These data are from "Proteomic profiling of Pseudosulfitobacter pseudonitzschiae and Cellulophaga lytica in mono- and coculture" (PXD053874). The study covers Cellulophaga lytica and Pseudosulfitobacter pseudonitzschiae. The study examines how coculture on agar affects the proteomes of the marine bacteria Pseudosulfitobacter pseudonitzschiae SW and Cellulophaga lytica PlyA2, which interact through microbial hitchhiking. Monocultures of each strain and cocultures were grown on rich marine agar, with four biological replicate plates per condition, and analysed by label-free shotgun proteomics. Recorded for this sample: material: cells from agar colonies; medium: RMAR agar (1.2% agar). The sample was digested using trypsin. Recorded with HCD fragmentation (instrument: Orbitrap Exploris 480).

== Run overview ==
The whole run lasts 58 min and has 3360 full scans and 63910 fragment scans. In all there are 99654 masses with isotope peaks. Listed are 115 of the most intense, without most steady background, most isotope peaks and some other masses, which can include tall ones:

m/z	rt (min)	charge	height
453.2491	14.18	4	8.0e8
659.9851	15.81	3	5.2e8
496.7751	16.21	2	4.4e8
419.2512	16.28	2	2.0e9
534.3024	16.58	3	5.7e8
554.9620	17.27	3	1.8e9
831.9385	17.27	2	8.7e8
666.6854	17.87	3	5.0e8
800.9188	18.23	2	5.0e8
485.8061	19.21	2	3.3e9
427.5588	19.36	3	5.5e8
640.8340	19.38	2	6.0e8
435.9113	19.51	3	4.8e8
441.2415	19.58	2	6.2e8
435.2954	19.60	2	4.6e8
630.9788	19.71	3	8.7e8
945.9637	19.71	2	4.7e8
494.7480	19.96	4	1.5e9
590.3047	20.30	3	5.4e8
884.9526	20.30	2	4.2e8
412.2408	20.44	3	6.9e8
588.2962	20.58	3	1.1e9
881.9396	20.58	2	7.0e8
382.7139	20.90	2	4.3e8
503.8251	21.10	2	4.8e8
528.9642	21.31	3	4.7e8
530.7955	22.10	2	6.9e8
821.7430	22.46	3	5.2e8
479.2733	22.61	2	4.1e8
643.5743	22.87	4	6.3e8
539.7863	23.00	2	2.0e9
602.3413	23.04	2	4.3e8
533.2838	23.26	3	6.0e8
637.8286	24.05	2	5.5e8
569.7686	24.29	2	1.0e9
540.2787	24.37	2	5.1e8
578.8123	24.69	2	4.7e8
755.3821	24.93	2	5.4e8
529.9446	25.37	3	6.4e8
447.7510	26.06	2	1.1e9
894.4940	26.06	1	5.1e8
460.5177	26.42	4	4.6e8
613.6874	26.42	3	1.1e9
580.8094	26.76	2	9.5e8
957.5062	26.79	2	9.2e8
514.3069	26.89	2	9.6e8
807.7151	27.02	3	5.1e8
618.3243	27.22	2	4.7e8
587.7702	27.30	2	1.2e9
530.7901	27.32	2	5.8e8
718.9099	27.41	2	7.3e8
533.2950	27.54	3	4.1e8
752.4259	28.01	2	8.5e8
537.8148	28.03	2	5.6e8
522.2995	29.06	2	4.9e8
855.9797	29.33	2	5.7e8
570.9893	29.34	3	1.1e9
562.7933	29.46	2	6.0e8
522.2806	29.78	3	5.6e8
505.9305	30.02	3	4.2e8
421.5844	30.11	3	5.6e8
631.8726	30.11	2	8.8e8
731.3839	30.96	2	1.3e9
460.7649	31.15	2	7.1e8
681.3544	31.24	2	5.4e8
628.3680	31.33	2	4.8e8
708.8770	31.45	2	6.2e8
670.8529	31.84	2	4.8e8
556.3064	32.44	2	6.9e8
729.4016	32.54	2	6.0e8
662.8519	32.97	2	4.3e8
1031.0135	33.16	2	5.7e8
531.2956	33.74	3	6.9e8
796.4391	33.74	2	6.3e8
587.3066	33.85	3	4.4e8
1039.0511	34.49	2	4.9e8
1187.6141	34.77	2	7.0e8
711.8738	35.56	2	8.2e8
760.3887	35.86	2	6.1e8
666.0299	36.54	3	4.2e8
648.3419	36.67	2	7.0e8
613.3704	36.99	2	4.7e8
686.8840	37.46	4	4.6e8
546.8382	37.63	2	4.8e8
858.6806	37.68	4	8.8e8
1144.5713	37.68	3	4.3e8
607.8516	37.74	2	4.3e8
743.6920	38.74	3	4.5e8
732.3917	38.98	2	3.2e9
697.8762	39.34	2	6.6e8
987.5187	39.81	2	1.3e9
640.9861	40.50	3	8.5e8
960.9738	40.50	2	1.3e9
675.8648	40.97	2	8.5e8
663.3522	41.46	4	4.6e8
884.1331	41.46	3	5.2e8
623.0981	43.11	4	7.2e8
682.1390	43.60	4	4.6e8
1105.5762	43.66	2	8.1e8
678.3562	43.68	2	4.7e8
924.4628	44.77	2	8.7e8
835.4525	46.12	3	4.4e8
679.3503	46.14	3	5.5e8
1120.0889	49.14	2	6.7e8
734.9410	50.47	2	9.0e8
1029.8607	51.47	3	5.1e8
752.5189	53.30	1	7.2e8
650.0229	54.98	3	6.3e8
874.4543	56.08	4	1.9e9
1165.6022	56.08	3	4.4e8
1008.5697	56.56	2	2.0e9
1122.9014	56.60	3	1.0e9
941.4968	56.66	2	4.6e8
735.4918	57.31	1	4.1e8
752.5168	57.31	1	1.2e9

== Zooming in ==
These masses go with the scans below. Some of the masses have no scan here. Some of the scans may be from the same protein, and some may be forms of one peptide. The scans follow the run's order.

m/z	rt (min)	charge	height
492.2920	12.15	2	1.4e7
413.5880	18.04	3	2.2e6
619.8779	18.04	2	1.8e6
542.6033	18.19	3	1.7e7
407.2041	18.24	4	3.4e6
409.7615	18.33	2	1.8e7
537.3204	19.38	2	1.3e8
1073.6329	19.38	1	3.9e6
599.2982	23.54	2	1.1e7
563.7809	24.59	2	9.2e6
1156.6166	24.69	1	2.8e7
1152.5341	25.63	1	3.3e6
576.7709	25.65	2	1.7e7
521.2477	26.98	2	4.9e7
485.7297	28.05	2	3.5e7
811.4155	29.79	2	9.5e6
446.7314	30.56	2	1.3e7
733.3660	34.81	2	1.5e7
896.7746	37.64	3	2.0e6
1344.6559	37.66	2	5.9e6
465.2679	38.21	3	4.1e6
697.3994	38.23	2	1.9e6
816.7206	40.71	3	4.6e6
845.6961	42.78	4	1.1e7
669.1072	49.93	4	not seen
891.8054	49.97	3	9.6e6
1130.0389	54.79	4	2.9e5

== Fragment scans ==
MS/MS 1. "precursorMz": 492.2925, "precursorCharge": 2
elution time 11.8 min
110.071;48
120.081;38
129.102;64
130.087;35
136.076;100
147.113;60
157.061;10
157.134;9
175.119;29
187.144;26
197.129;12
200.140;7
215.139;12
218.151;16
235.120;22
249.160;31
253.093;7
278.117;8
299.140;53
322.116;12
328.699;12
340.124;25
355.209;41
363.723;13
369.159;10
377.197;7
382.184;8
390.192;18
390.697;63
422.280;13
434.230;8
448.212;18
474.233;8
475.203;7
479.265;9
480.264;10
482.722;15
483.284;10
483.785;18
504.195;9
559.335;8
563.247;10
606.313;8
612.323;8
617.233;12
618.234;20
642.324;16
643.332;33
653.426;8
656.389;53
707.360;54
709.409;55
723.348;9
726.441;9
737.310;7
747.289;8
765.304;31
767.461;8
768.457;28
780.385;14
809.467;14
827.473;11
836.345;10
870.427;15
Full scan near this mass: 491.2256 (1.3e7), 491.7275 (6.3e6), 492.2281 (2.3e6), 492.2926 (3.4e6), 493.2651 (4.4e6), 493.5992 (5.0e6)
First choice: none found

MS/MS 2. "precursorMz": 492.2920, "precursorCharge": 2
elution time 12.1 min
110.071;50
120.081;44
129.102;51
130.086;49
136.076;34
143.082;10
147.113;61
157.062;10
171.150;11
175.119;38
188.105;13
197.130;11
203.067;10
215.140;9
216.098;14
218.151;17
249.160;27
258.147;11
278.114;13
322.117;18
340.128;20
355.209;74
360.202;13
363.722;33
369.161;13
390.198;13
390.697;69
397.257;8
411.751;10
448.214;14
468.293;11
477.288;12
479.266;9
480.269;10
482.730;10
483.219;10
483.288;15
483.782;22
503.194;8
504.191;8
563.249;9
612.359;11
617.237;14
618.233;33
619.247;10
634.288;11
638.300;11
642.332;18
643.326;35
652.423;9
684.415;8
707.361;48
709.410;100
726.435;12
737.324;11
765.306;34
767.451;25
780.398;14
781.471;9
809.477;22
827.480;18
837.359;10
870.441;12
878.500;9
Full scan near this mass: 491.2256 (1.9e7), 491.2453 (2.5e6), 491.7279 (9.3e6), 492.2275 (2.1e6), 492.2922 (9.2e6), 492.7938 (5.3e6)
First choice: unassigned

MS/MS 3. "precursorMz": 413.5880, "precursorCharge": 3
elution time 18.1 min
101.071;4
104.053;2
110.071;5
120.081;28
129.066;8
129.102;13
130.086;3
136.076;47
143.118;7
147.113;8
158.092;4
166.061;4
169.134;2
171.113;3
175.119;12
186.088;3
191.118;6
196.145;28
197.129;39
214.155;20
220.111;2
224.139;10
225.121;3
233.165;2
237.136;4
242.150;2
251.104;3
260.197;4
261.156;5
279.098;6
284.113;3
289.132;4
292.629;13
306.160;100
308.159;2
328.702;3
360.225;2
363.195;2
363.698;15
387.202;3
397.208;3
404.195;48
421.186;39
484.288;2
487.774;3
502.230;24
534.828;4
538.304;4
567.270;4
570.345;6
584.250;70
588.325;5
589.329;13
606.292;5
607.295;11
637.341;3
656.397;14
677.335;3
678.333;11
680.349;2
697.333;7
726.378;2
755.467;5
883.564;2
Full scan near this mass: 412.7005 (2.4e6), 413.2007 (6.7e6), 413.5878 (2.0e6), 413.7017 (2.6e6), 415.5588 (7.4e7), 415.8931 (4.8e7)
First choice: VANAKVPEVAIK [probable, 90%]
Protein: Ferredoxin--nitrite reductase (Celly_1972, F0RD93)
What each peak is:
656.397 → y6
129.102 → y1-H2O
147.113 → y1
143.118 → a2
570.345 → y11^2
755.467 → y7
534.828 → y10^2
260.197 → y2
171.113 → b2
130.086 → y1-NH3
328.702 → y6^2
484.288 → b5
883.564 → y8

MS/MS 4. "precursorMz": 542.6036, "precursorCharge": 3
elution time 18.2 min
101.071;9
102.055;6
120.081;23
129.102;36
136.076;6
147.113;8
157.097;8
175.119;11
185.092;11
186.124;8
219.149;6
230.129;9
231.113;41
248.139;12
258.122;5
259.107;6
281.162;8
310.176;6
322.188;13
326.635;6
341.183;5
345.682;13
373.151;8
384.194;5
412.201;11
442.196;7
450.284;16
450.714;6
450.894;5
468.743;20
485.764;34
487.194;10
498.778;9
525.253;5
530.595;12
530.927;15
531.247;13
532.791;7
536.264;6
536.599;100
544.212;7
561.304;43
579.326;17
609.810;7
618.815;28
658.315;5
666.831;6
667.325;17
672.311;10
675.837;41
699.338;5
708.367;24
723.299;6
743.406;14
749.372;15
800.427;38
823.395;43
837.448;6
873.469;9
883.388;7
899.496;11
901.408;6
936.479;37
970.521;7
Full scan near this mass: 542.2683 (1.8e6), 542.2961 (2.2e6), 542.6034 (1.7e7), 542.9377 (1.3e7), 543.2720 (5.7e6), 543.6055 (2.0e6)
First choice: QFNDGKLDEEKFR [secure, 99%]
Protein: Ferredoxin--nitrite reductase (Celly_1972, F0RD93)
What each peak is:
536.599 → precursor-H2O^3
561.304 → y9^2
823.395 → y6
675.837 → y11^2
936.479 → y7
618.815 → y10^2
708.367 → y5
120.081 → Imm-F
468.743 → y7^2
579.326 → y4
667.325 → y11-NH3^2
450.284 → y3
749.372 → y12^2
345.682 → y5-H2O^2
322.188 → y2
248.139 → a2
175.119 → y1
412.201 → y6^2
487.194 → b4-H2O
672.311 → b6-H2O
101.071 → a1
373.151 → b3-NH3
281.162 → y4-H2O^2
186.124 → internal-GK
532.791 → y8^2
609.810 → y10-H2O^2
544.212 → b5-H2O
102.055 → Imm-E
259.107 → b2-NH3
901.408 → b8-NH3
666.831 → y11-H2O^2
450.714 → b8-H2O^2
258.122 → b2-H2O
450.894 → y11^3
Likely co-fragmented peptide: SPVGPDVASVR, 2+, precursor 542.29. Ions: b2 185.092, b4 341.183, y7 743.406, y8 800.427, y9 899.496

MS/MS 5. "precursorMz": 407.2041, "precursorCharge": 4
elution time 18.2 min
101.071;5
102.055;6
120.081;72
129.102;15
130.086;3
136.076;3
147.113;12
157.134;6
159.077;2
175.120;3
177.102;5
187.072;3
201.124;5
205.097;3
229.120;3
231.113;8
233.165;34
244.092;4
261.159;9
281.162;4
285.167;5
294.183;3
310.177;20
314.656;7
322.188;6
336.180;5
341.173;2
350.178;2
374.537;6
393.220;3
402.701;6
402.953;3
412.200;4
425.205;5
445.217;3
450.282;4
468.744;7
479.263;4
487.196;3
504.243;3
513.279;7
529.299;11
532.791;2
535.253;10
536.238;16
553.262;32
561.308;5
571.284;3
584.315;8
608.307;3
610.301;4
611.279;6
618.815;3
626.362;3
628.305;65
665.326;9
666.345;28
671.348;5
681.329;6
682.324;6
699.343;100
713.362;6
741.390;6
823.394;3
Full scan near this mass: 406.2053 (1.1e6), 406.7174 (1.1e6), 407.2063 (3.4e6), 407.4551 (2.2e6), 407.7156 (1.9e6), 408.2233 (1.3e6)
The same neutral mass as scan 4, at another charge and at about the same time. Shared peaks include that scan's y2, y3, y6, y6^2, y7^2, y8^2, y9^2 and y10^2.
First choice: QFNDGKLDEEKFR [secure, 99%]
Protein: Ferredoxin--nitrite reductase (Celly_1972, F0RD93)
What each peak is:
120.081 → Imm-F
468.744 → y7^2
374.537 → y9^3
402.701 → precursor-H2O^4
322.188 → y2
102.055 → Imm-E
561.308 → y9^2
101.071 → a1
412.200 → y6^2
450.282 → y3
610.301 → y10-NH3^2
281.162 → y4-H2O^2
823.394 → y6
402.953 → precursor-H2O^4 iso1
618.815 → y10^2
487.196 → b4-H2O
175.120 → y1
532.791 → y8^2

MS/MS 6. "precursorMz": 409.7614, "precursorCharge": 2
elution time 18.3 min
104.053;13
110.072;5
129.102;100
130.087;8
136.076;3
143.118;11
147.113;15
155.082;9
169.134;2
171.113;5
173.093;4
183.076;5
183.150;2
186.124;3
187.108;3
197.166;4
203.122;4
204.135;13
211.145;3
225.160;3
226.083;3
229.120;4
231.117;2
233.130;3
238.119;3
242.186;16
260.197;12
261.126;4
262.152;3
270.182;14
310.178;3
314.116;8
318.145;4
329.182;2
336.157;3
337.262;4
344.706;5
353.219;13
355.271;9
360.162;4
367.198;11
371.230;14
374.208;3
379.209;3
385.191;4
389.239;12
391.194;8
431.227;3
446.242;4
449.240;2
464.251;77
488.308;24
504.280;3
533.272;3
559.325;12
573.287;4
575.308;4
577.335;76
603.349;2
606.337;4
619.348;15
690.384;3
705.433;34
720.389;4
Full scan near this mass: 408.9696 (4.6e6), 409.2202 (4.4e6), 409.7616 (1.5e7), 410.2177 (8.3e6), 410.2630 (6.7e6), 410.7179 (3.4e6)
First choice: IKLPYGK [secure, 99%]
Protein: Ferredoxin--nitrite reductase (Celly_1972, F0RD93)
What each peak is:
129.102 → y1-H2O
464.251 → y4
577.335 → y5
705.433 → y6
242.186 → b2
147.113 → y1
353.219 → y6^2
204.135 → y2
367.198 → y3
355.271 → b3
130.087 → y1-NH3
344.706 → y6-NH3^2
446.242 → y4-H2O
337.262 → b3-H2O
261.126 → internal-PY
318.145 → internal-PYG
136.076 → Imm-Y
233.130 → internal-PY-CO
211.145 → internal-LP
431.227 → internal-LPYG
187.108 → y2-NH3
225.160 → b2-NH3
186.124 → y2-H2O
374.208 → internal-LPY
183.150 → internal-LP-CO
Likely co-fragmented peptide: EAMVEIK, 2+, precursor 410.22. Ions: y2 260.197, y3 389.239, y4 488.308, y5 619.348, y6 690.384

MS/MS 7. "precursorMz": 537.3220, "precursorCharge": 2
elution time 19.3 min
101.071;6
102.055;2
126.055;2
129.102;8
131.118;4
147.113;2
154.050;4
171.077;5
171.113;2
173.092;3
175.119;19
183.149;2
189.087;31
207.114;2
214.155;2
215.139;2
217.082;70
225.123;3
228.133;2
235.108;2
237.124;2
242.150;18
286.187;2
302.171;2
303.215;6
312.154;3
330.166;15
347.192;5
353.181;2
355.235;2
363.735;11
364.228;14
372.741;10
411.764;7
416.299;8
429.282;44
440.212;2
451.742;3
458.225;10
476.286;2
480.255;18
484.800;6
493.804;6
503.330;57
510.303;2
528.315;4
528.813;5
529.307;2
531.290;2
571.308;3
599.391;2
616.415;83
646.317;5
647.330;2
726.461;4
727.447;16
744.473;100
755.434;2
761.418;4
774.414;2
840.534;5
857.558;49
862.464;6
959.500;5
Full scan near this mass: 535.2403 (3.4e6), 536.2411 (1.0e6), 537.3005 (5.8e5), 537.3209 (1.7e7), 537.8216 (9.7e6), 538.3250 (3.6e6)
First choice: SEIQLSIKR [secure, 99%]
Protein: Small ribosomal subunit protein uS13 (rpsM, F0RF15)
What each peak is:
744.473 → y6
616.415 → y5
217.082 → b2
503.330 → y4
857.558 → y7
429.282 → y7^2
189.087 → a2
175.119 → y1
242.150 → internal-IQ
727.447 → y6-NH3
330.166 → b3
364.228 → y6-NH3^2
363.735 → y6-H2O^2
372.741 → y6^2
458.225 → b4
416.299 → y3
303.215 → y2
493.804 → y8^2
101.071 → Imm-Q
484.800 → y8-H2O^2
528.813 → precursor-H2O^2 iso1
840.534 → y7-NH3
726.461 → y6-H2O
528.315 → precursor-H2O^2
571.308 → b5
312.154 → b3-H2O
599.391 → y5-NH3
214.155 → internal-IQ-CO
440.212 → b4-H2O
355.235 → internal-IQL
102.055 → Imm-E
286.187 → y2-NH3
302.171 → a3

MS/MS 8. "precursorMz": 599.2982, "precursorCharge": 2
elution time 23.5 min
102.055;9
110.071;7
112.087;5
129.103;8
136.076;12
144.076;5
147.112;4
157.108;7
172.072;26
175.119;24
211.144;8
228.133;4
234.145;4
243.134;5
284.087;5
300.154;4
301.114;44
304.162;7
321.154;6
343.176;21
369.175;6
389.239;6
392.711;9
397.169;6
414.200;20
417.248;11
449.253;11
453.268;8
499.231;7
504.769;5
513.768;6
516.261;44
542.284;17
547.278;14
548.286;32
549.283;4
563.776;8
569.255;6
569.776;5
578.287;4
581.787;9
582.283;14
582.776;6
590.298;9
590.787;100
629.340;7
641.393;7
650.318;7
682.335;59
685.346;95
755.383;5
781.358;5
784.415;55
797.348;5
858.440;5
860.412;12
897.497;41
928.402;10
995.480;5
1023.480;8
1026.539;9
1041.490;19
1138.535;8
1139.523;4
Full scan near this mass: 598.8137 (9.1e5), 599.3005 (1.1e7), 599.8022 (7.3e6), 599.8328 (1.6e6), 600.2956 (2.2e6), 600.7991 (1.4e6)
First choice: RLMDIGC[+71.0371]YR [probable, 85%] or none of these [outside chance, 15%]
Protein: Small ribosomal subunit protein uS13 (rpsM, F0RF15)
What each peak is:
590.787 → precursor-NH3^2
682.335 → y5
516.261 → b4
175.119 → y1
1041.490 → y8
136.076 → Imm-Y
860.412 → b7
928.402 → y7
590.298 → precursor-H2O^2
1023.480 → b8
157.108 → y1-H2O
499.231 → b4-NH3
629.340 → b5
321.154 → y2-NH3
569.255 → y4
995.480 → a8
112.087 → Imm-R-NH3
Likely co-fragmented peptide: NGELVHMIER, 2+, precursor 599.31. Ions: b2 172.072, b3 301.114, y2 304.162, b4 414.200, y3 417.248, y4 548.286, y5 685.346, y6 784.415, y7 897.497, y8 1026.539

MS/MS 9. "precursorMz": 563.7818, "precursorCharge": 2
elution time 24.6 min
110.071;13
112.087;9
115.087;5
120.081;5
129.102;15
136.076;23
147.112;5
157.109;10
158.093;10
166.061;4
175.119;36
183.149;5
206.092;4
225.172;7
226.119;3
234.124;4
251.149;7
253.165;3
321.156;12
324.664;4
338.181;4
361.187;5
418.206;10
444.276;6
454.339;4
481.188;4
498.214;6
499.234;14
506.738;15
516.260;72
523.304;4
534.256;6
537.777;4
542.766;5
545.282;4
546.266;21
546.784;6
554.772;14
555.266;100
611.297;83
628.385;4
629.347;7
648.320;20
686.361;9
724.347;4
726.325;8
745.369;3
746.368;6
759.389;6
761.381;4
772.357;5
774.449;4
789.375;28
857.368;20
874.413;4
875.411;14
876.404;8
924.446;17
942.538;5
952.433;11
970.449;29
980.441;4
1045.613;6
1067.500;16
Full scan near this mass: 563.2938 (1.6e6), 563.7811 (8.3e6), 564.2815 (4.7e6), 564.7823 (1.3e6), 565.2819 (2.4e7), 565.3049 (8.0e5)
Relative to scan 8, this peptide measures about 71.03 Da lighter. The peaks in common include that scan's b4, b5 and y1. Moved by the same mass: scan 8's b7 to 789.375, b8 to 952.433, y4 to 498.214, y5 to 611.297, y7 to 857.368.
First choice: RLMDIGCYR [favoured, 80%] or RLMDLGCYR [outside chance, 5%]
The sequence fits with Ile and with Leu.
Protein: Small ribosomal subunit protein uS13 (rpsM, F0RF15)
What each peak is for the first candidate:
555.266 → precursor-NH3^2
611.297 → y5
516.260 → b4
175.119 → y1
970.449 → y8
789.375 → b7
136.076 → Imm-Y
857.368 → y7
924.446 → a8
499.234 → b4-NH3
554.772 → precursor-H2O^2
321.156 → y2-NH3
952.433 → b8
158.093 → y1-NH3
157.109 → y1-H2O
686.361 → b6
112.087 → Imm-R-NH3
726.325 → y6
629.347 → b5
498.214 → y4
772.357 → b7-NH3
761.381 → a7
481.188 → y4-NH3
338.181 → y2
253.165 → b2-NH3

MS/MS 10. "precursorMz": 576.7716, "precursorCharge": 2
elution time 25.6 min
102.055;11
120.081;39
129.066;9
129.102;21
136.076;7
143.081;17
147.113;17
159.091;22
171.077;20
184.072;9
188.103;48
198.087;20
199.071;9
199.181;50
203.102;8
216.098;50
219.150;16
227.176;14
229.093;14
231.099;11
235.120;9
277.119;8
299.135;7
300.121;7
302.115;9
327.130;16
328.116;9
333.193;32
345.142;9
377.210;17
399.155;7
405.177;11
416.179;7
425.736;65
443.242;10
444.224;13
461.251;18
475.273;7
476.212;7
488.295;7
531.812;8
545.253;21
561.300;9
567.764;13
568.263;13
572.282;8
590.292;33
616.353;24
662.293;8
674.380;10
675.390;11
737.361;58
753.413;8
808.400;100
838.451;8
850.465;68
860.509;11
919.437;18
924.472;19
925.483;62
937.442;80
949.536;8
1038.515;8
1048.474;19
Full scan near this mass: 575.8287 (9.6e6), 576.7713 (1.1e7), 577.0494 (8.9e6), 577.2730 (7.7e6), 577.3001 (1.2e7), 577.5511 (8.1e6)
First choice: NTEAFEQWK [secure, 99%]
Protein: Ferredoxin--nitrite reductase (Celly_1972, F0RD93)
What each peak is:
808.400 → y6
937.442 → y7
737.361 → y5
216.098 → b2
188.103 → a2
120.081 → Imm-F
590.292 → y4
333.193 → y2
159.091 → Imm-W
129.102 → y1-H2O
198.087 → b2-H2O
461.251 → y3
919.437 → y7-H2O
147.113 → y1
327.130 → b3-H2O
568.263 → precursor-NH3^2
444.224 → y3-NH3
567.764 → precursor-H2O^2
405.177 → internal-FEQ
231.099 → internal-TE
102.055 → Imm-E
443.242 → y3-H2O
345.142 → b3
199.071 → b2-NH3
328.116 → b3-NH3
572.282 → y4-H2O
203.102 → internal-TE-CO
277.119 → internal-FE
476.212 → internal-AFEQ
416.179 → b4
399.155 → b4-NH3
Likely co-fragmented peptide: NNLEEKDVDWLVPHQANKR, 4+, precursor 577.05. Ions: b2 229.093, y4 488.295, y5 616.353, y6 753.413, y7 850.465, y8 949.536

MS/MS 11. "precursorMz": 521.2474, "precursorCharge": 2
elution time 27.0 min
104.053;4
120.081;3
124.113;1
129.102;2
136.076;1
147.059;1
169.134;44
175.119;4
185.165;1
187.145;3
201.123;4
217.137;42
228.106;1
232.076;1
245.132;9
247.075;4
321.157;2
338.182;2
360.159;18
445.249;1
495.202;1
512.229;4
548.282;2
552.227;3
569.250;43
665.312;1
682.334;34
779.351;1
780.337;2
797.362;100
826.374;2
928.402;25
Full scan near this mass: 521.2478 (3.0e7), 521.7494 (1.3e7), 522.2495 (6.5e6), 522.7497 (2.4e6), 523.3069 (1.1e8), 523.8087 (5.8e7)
Against scan 8, this peptide measures about 156.10 Da lighter. Recurring here: that scan's y1, y4, y5 and y7. Shifted by that mass: scan 8's b4 to 360.159 (b3 here).
First choice: LMDIGC[+71.0371]YR [probable, 85%] or none of these [outside chance, 15%]
Protein: Small ribosomal subunit protein uS13 (rpsM, F0RF15)
What each peak is:
797.362 → y6
569.250 → y4
217.137 → a2
682.334 → y5
928.402 → y7
360.159 → b3
245.132 → b2
247.075 → internal-MD
512.229 → y3
175.119 → y1
104.053 → Imm-M
552.227 → y4-NH3
321.157 → y2-NH3
780.337 → y6-NH3
338.182 → y2
136.076 → Imm-Y
495.202 → y3-NH3
779.351 → y6-H2O
665.312 → y5-NH3
232.076 → internal-GC[+71.0371]

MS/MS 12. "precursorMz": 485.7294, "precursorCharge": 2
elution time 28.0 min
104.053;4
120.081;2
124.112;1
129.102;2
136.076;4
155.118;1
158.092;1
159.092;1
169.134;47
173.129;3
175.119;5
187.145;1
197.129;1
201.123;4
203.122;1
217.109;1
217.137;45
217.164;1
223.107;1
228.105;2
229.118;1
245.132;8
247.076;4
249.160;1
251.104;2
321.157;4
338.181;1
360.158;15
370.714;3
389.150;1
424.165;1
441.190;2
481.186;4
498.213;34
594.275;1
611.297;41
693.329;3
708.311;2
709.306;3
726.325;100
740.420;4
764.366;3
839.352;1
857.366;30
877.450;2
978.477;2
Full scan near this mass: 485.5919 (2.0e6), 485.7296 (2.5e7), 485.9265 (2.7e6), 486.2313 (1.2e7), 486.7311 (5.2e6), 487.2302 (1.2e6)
Compared with scan 11, this peptide measures about 71.04 Da lighter. The peaks in common include that scan's b2, b3, y1 and y2. Moved by the same mass: that scan's y3 to 441.190, y4 to 498.213, y5 to 611.297, y6 to 726.325, y7 to 857.366.
First choice: LMDIGCYR [favoured, 80%] or LMDLGCYR [outside chance, 5%]
The sequence fits with Ile and with Leu.
Protein: Small ribosomal subunit protein uS13 (rpsM, F0RF15)
What each peak is for the first candidate:
726.325 → y6
217.137 → a2
611.297 → y5
498.213 → y4
857.366 → y7
360.158 → b3
245.132 → b2
175.119 → y1
247.076 → internal-MD
201.123 → internal-DI-CO
481.186 → y4-NH3
104.053 → Imm-M
321.157 → y2-NH3
136.076 → Imm-Y
441.190 → y3
708.311 → y6-H2O
594.275 → y5-NH3
338.181 → y2
839.352 → y7-H2O
229.118 → internal-DI
424.165 → y3-NH3
389.150 → internal-DIGC
158.092 → y1-NH3

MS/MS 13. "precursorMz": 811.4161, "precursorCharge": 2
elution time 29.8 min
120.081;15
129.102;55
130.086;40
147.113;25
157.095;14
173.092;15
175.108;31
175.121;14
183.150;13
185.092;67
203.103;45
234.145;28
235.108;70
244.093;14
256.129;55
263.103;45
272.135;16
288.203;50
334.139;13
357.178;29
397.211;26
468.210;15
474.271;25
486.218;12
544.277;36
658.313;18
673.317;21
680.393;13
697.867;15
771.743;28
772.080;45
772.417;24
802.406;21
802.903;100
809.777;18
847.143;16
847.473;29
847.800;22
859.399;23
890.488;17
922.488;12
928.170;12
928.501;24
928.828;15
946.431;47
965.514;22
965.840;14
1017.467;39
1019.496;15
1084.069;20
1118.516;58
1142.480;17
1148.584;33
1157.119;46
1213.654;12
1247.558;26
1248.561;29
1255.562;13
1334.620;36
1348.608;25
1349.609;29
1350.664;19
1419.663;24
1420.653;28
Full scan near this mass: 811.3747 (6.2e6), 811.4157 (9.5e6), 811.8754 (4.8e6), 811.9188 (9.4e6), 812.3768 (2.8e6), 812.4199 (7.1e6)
First choice: RDAVSEFTIEGELR [uncertain, 55%] or none of these [uncertain, 45%]
Protein: Small ribosomal subunit protein uS13 (rpsM, F0RF15), if the peptide is right
What each peak is:
802.903 → precursor-NH3^2
288.203 → y2
1334.620 → b12
474.271 → y4
802.406 → precursor-H2O^2
1350.664 → y12
658.313 → b6
272.135 → b2
120.081 → Imm-F
1019.496 → b9
175.121 → y1

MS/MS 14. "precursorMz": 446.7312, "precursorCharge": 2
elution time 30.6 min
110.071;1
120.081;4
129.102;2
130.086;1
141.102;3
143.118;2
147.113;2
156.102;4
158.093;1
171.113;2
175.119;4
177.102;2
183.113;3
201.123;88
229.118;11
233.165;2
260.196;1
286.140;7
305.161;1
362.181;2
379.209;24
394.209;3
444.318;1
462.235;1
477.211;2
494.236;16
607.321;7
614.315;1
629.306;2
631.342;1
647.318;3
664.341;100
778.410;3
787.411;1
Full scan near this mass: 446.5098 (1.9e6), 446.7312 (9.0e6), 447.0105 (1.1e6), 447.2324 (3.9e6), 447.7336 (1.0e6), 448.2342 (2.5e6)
First choice: DIGLDGFR [probable, 95%]
Protein: Ferredoxin--nitrite reductase (Celly_1972, F0RD93)
What each peak is:
664.341 → y6
201.123 → a2
379.209 → y3
494.236 → y4
229.118 → b2
286.140 → b3
607.321 → y5
120.081 → Imm-F
175.119 → y1
647.318 → y6-NH3
143.118 → internal-IG-CO
477.211 → y4-NH3
362.181 → y3-NH3
171.113 → internal-IG
305.161 → y2-NH3
158.093 → y1-NH3

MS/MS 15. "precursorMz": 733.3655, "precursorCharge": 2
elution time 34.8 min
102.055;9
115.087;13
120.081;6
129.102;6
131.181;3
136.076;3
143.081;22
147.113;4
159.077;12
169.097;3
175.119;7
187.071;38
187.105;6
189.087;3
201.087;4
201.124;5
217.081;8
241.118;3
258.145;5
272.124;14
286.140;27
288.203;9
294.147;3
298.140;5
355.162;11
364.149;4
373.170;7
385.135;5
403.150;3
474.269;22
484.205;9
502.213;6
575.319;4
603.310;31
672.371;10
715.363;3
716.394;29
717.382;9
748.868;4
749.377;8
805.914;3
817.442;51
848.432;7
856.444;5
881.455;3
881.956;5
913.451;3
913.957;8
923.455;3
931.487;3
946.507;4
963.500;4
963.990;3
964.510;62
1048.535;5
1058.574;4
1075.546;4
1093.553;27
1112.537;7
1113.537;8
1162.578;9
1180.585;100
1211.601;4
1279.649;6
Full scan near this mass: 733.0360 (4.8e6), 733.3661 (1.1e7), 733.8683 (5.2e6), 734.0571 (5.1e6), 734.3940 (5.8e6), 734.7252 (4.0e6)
First choice: DAVSEFTIEGELR [secure, 99%]
Protein: Small ribosomal subunit protein uS13 (rpsM, F0RF15)
What each peak is:
1180.585 → y10
964.510 → y8
817.442 → y7
187.071 → b2
603.310 → y5
716.394 → y6
1093.553 → y9
286.140 → b3
474.269 → y4
159.077 → a2
355.162 → b4-H2O
102.055 → Imm-E
288.203 → y2
1162.578 → y10-H2O
484.205 → b5-H2O
217.081 → internal-SE
373.170 → b4
175.119 → y1
120.081 → Imm-F
502.213 → b5
1279.649 → y11
258.145 → a3
364.149 → internal-SEF
1075.546 → y9-H2O
946.507 → y8-H2O
189.087 → internal-SE-CO
Likely co-fragmented peptide: KFNDVMLPIIENNPPPAYK, 3+, precursor 734.06. Ions: y1 147.113, y5 575.319, y6 672.371, b7 848.432, b9 1058.574

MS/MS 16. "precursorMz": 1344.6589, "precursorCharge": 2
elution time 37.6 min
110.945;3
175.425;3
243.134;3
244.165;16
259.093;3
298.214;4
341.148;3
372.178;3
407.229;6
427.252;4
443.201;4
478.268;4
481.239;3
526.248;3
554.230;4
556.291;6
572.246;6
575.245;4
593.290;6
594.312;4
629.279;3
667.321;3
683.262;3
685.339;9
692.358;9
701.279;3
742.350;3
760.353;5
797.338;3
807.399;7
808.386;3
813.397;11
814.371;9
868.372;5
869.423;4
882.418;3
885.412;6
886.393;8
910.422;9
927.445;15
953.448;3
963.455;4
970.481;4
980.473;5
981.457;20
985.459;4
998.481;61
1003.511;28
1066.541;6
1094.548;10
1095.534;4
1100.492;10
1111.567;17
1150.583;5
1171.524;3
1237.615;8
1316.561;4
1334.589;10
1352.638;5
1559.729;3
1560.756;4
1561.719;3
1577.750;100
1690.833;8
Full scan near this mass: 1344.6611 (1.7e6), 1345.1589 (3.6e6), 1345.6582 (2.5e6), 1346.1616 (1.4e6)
First choice: ALLEEEQNAIPQDSFPVDVDAYPK [secure, 99%]
Protein: Ferredoxin--nitrite reductase (Celly_1972, F0RD93)
What each peak is:
1577.750 → y14
998.481 → b9
1003.511 → y9
981.457 → b9-NH3
1111.567 → b10
244.165 → y2
927.445 → b8
813.397 → b7
1094.548 → b10-NH3
692.358 → y6
910.422 → b8-NH3
685.339 → b6
1237.615 → y11
1690.833 → y15
807.399 → y7
556.291 → b5
593.290 → y5
407.229 → y3
980.473 → b9-H2O
1150.583 → y10
1352.638 → y12
427.252 → b4
575.245 → internal-PQDSF
478.268 → y4
298.214 → b3
970.481 → a9
1559.729 → y14-H2O
526.248 → internal-PVDVD
372.178 → internal-LEE
259.093 → internal-EE
341.148 → internal-PQD
243.134 → internal-LE
667.321 → b6-H2O

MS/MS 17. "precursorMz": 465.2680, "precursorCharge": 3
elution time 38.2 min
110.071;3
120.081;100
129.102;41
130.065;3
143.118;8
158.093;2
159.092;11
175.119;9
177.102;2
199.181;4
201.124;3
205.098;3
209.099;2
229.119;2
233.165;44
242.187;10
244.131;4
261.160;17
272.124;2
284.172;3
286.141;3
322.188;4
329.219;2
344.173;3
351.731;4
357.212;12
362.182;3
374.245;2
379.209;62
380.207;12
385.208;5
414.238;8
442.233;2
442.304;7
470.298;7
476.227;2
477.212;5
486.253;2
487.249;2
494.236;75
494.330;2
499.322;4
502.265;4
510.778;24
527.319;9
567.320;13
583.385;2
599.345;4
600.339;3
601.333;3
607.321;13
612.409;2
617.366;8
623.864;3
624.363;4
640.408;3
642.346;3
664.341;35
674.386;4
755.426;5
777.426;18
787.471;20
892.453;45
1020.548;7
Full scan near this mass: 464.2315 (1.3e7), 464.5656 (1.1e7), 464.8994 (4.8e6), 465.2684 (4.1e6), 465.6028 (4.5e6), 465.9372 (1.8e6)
Relative to scan 14, the neutral mass is about 501.33 Da heavier. Shared peaks include scan 14's y1, y3, y4, y5 and y6. Moved by the same mass: that scan's b3 to 787.471 (b7 here).
First choice: FLLKDIGLDGFR [secure, 99%]
Protein: Ferredoxin--nitrite reductase (Celly_1972, F0RD93)
What each peak is:
120.081 → Imm-F
494.236 → y4
379.209 → y3
892.453 → y8
233.165 → a2
664.341 → y6
510.778 → y9^2
787.471 → b7
777.426 → y7
261.160 → b2
607.321 → y5
567.320 → y10^2
357.212 → b6-NH3^2
380.207 → y7-H2O^2
242.187 → internal-LK
175.119 → y1
617.366 → b5
414.238 → internal-KDIG
470.298 → internal-LLKD
1020.548 → y9
477.212 → y4-NH3
322.188 → y2
244.131 → internal-KD
624.363 → y11^2 iso1
502.265 → y9-NH3^2
601.333 → b11-H2O^2
201.124 → internal-DI-CO
623.864 → y11^2
362.182 → y3-NH3
205.098 → internal-GF
600.339 → b5-NH3
286.141 → internal-DIG
177.102 → internal-GF-CO
374.245 → b3
158.093 → y1-NH3
229.119 → internal-DI
476.227 → y4-H2O

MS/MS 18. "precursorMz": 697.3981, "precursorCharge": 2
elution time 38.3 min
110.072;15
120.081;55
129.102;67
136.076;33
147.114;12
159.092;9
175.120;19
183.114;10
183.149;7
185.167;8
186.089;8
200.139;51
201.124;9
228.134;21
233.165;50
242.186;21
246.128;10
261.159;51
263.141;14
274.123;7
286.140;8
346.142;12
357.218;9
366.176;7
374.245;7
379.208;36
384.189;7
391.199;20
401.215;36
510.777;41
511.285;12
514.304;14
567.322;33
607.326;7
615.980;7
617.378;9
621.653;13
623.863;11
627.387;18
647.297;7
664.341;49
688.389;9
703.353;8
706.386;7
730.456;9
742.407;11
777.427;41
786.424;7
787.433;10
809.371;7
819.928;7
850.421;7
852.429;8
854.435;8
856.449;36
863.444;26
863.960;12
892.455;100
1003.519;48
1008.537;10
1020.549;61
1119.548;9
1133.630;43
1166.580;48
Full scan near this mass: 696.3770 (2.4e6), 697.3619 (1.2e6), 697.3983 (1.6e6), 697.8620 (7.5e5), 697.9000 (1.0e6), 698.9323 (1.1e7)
Same neutral mass as scan 17, in a different charge state and at about the same time. Shared peaks include that scan's y5, y6, y7, y8, y9, y9^2, y10^2 and y11^2.
First choice: FLLKDIGLDGFR [secure, 99%]
Protein: Ferredoxin--nitrite reductase (Celly_1972, F0RD93)
What each peak is:
892.455 → y8
1020.549 → y9
120.081 → Imm-F
261.159 → b2
233.165 → a2
664.341 → y6
1003.519 → y9-NH3
1133.630 → y10
510.777 → y9^2
777.427 → y7
379.208 → y3
567.322 → y10^2
242.186 → internal-LK
175.120 → y1
623.863 → y11^2
730.456 → b6
357.218 → b6-NH3^2
688.389 → precursor-H2O^2
286.140 → internal-DIG
607.326 → y5
374.245 → b3

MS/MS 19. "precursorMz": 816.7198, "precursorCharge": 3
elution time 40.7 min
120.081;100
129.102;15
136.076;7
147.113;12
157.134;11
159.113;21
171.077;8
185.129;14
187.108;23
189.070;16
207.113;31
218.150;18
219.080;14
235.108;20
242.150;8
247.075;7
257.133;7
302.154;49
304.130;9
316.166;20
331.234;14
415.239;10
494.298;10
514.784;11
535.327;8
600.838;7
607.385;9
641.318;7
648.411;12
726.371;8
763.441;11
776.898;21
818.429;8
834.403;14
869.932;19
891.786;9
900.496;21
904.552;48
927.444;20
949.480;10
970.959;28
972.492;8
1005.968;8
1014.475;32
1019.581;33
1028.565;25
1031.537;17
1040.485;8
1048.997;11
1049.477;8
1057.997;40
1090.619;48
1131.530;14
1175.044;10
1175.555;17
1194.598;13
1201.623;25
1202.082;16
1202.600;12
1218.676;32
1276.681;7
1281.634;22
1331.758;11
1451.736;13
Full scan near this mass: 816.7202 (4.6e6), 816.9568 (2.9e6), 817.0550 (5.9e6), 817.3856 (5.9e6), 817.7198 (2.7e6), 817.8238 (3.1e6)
First choice: VSFSSSDADTGLSYMHDLGFIAK [secure, 99%]
Protein: Ferredoxin--nitrite reductase (Celly_1972, F0RD93)
What each peak is:
120.081 → Imm-F
1057.997 → y20^2
1014.475 → y19^2
207.113 → internal-SF-CO
970.959 → y18^2
187.108 → b2
1281.634 → y11
900.496 → y8
159.113 → a2
776.898 → y14^2
927.444 → y17^2
316.166 → b3-H2O
235.108 → internal-SF
869.932 → y16^2
218.150 → y2
1175.555 → y22^2 iso1
1031.537 → y9
129.102 → y1-H2O
331.234 → y3
185.129 → internal-IA
1131.530 → y21^2
834.403 → y15^2
1451.736 → y13
1194.598 → y10
147.113 → y1
648.411 → y6
157.134 → internal-IA-CO
1048.997 → y20-H2O^2
763.441 → y7
1175.044 → y22^2
1005.968 → y19-NH3^2
1049.477 → y20-NH3^2
726.371 → y13^2
535.327 → y5
641.318 → y11^2
136.076 → Imm-Y
Likely co-fragmented peptide: GMLLQADPTVIYALK, 2+, precursor 816.96. Ions: b2 189.070, b3 302.154, b4 415.239, y4 494.298, y5 607.385, y8 904.552, y9 1019.581, y10 1090.619, y11 1218.676, y12 1331.758

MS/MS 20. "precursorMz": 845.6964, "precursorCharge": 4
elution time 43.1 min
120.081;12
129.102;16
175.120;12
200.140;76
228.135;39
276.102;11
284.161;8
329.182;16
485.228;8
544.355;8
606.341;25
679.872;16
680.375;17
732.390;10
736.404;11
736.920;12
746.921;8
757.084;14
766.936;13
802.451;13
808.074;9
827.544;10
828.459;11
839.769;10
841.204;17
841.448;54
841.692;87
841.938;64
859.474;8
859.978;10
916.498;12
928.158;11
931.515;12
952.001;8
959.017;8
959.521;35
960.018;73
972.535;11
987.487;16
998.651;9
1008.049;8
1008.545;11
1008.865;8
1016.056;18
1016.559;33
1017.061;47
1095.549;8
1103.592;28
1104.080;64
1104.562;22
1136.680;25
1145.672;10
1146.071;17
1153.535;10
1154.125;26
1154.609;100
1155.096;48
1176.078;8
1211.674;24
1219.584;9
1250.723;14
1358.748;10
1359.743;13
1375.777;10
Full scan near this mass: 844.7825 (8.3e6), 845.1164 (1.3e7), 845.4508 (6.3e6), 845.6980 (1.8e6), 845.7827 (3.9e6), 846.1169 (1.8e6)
First choice: QDIQIHYVDIERTPELWAQLAKDDITIR [uncertain, 40%] or none of these [uncertain, 60%]
Protein: Ferredoxin--nitrite reductase (Celly_1972, F0RD93), if the peptide is right
What each peak is:
841.692 → precursor-NH3^4 iso1
841.938 → precursor-NH3^4 iso2
841.448 → precursor-NH3^4
1104.562 → b18^2
841.204 → precursor-H2O^4
329.182 → a3
931.515 → y8
175.120 → y1
928.158 → y23^3
1008.545 → y25^3
732.390 → y6
1095.549 → b18-H2O^2

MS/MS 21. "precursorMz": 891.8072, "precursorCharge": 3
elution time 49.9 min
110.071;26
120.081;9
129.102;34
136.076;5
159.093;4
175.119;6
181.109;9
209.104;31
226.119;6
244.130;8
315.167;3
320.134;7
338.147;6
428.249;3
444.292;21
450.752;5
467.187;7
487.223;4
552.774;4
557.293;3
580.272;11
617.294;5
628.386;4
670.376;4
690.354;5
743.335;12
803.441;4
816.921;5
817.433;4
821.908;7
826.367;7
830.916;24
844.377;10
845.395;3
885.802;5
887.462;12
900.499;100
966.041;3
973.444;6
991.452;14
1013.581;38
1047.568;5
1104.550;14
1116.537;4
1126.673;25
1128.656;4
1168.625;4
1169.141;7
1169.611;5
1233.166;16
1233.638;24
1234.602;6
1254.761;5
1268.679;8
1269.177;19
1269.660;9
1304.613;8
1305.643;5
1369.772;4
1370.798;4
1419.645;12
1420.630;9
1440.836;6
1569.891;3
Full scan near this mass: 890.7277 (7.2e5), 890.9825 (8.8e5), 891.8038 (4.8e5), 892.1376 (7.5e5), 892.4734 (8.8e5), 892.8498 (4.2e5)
First choice: HAEELYTFLEADKIIPLMDGVIR [secure, 99%]
Protein: Ferredoxin--nitrite reductase (Celly_1972, F0RD93)
What each peak is:
900.499 → y8
1013.581 → y9
209.104 → b2
110.071 → Imm-H
1126.673 → y10
830.916 → b14^2
444.292 → y4
1269.177 → y22^2 iso1
1233.166 → y21^2
991.452 → b8
1104.550 → b9
887.462 → b15^2
1419.645 → b12
743.335 → b6
580.272 → b5
844.377 → b7
181.109 → a2
120.081 → Imm-F
1268.679 → y22^2
244.130 → internal-DK
1304.613 → b11
826.367 → b7-H2O
467.187 → b4
821.908 → b14-H2O^2
320.134 → b3-H2O
973.444 → b8-H2O
338.147 → b3
175.119 → y1
1440.836 → y13
136.076 → Imm-Y
450.752 → y8^2
690.354 → y6
1254.761 → y11
617.294 → b10^2
1047.568 → y18^2
885.802 → precursor-H2O^3
487.223 → b8-H2O^2
1369.772 → y12
1168.625 → y20^2
552.774 → b9^2
803.441 → y7
966.041 → y17^2
315.167 → internal-ADK
1569.891 → y14
428.249 → internal-ADKI

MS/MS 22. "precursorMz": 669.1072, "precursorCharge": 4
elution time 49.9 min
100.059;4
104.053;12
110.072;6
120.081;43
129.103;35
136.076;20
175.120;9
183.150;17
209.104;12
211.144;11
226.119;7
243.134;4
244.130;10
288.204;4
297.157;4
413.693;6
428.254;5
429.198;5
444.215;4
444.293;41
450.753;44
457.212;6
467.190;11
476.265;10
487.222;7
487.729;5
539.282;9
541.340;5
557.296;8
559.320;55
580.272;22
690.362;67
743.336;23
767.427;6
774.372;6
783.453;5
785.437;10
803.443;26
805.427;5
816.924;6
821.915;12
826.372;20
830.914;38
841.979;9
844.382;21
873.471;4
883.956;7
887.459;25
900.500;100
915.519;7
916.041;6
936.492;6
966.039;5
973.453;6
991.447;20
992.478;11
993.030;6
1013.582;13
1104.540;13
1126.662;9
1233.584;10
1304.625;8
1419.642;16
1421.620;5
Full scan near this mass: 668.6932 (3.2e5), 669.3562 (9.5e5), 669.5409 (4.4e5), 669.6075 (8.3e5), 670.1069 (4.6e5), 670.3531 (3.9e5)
The same neutral mass as scan 21, at another charge and at about the same time. Recurring here: that scan's y4, y6, y7, y8, y8^2, y9, y10 and y17^2.
First choice: HAEELYTFLEADKIIPLMDGVIR [secure, 99%]
Protein: Ferredoxin--nitrite reductase (Celly_1972, F0RD93)
What each peak is:
900.500 → y8
690.362 → y6
559.320 → y5
450.753 → y8^2
120.081 → Imm-F
444.293 → y4
830.914 → b14^2
803.443 → y7
887.459 → b15^2
743.336 → b6
580.272 → b5
844.382 → b7
136.076 → Imm-Y
826.372 → b7-H2O
991.447 → b8
183.150 → internal-IP-CO
1419.642 → b12
1013.582 → y9
1104.540 → b9
104.053 → Imm-M
821.915 → b14-H2O^2
209.104 → b2
467.190 → b4
211.144 → internal-IP
785.437 → y14^2
244.130 → internal-DK
1233.584 → b10
841.979 → y15^2
175.120 → y1
1126.662 → y10
1304.625 → b11
487.222 → b8-H2O^2
915.519 → y16^2
110.072 → Imm-H
774.372 → b13^2
413.693 → b7-H2O^2
973.453 → b8-H2O
457.212 → internal-PLMD
966.039 → y17^2
429.198 → internal-LEAD
288.204 → y2
243.134 → internal-EL

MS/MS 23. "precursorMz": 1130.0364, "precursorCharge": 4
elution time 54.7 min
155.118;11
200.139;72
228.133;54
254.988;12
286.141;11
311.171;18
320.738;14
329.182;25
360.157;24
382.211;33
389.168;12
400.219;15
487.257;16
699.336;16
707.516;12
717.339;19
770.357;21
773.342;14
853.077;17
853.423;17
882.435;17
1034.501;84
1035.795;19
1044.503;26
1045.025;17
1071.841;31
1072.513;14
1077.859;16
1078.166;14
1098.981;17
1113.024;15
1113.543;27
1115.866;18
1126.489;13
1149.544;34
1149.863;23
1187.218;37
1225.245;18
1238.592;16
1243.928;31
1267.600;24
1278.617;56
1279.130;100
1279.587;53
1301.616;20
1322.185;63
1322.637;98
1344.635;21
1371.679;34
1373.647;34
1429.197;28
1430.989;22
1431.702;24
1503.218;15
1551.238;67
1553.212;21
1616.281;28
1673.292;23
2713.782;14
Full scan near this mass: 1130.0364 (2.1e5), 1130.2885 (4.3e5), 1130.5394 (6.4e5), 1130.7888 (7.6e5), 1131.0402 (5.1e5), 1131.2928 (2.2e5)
First choice: NITASETAGIDVDEPFDVSPYAHAMFQYFLRNPISQEMGR [probable, 90%]
Protein: Ferredoxin--nitrite reductase (Celly_1972, F0RD93)
What each peak is:
1279.130 → y21^2 iso1
1034.501 → y26^3
200.139 → a2
1551.238 → y26^2
1278.617 → y21^2
228.133 → b2
1187.218 → y30^3
1371.679 → y23^2
382.211 → b4-H2O
1243.928 → y32^3
1429.197 → y24^2
1044.503 → y17^2
329.182 → b3
360.157 → internal-PFD
1267.600 → y33^3
1673.292 → y28^2
770.357 → b8-H2O
717.339 → b7
311.171 → b3-H2O
1115.866 → y28^3
487.257 → b5
699.336 → b7-H2O
1113.024 → y18^2
400.219 → b4
389.168 → internal-TASE
286.141 → internal-GID

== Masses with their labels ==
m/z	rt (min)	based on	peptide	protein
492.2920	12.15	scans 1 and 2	unknown	-
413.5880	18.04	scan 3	VANAKVPEVAIK	Ferredoxin--nitrite reductase (F0RD93)
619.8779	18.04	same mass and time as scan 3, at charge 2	VANAKVPEVAIK	Ferredoxin--nitrite reductase (F0RD93)
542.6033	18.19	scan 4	QFNDGKLDEEKFR	Ferredoxin--nitrite reductase (F0RD93)
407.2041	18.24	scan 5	QFNDGKLDEEKFR	Ferredoxin--nitrite reductase (F0RD93)
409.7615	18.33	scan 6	IKLPYGK	Ferredoxin--nitrite reductase (F0RD93)
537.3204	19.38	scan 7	SEIQLSIKR	rpsM
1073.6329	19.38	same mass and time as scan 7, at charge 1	SEIQLSIKR	rpsM
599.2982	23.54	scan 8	RLMDIGC[+71.0371]YR	rpsM
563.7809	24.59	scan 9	RLMDIGCYR (I or L uncertain)	rpsM
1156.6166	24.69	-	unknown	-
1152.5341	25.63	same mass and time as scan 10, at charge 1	NTEAFEQWK	Ferredoxin--nitrite reductase (F0RD93)
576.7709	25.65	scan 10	NTEAFEQWK	Ferredoxin--nitrite reductase (F0RD93)
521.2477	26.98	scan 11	LMDIGC[+71.0371]YR	rpsM
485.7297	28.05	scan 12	LMDIGCYR (I or L uncertain)	rpsM
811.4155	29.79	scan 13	RDAVSEFTIEGELR (uncertain)	rpsM, if the peptide is right
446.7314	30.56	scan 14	DIGLDGFR	Ferredoxin--nitrite reductase (F0RD93)
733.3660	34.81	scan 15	DAVSEFTIEGELR	rpsM
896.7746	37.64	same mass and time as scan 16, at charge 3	ALLEEEQNAIPQDSFPVDVDAYPK	Ferredoxin--nitrite reductase (F0RD93)
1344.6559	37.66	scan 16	ALLEEEQNAIPQDSFPVDVDAYPK	Ferredoxin--nitrite reductase (F0RD93)
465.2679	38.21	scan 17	FLLKDIGLDGFR	Ferredoxin--nitrite reductase (F0RD93)
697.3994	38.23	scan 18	FLLKDIGLDGFR	Ferredoxin--nitrite reductase (F0RD93)
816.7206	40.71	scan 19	VSFSSSDADTGLSYMHDLGFIAK	Ferredoxin--nitrite reductase (F0RD93)
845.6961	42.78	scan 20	QDIQIHYVDIERTPELWAQLAKDDITIR (only a guess)	Ferredoxin--nitrite reductase (F0RD93), if the peptide is right
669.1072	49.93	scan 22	HAEELYTFLEADKIIPLMDGVIR	Ferredoxin--nitrite reductase (F0RD93)
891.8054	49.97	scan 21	HAEELYTFLEADKIIPLMDGVIR	Ferredoxin--nitrite reductase (F0RD93)
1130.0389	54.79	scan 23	NITASETAGIDVDEPFDVSPYAHAMFQYFLRNPISQEMGR	Ferredoxin--nitrite reductase (F0RD93)

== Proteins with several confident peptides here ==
- Scans 3, 4, 5, 6, 10, 14, 16, 17, 18, 19, 21, 22 and 23: 10 peptides of Ferredoxin--nitrite reductase (Celly_1972, F0RD93). These scans cover residues 26-38, 59-65, 128-167, 171-193, 215-237, 255-290 and 293-313 of its 696 residues. Scan 20 may belong here too.
- Scans 7, 8, 9, 11, 12 and 15: 4 peptides of Small ribosomal subunit protein uS13 (rpsM, F0RF15). These scans cover residues 58-87 of its 124 residues. Scan 13 may belong here too.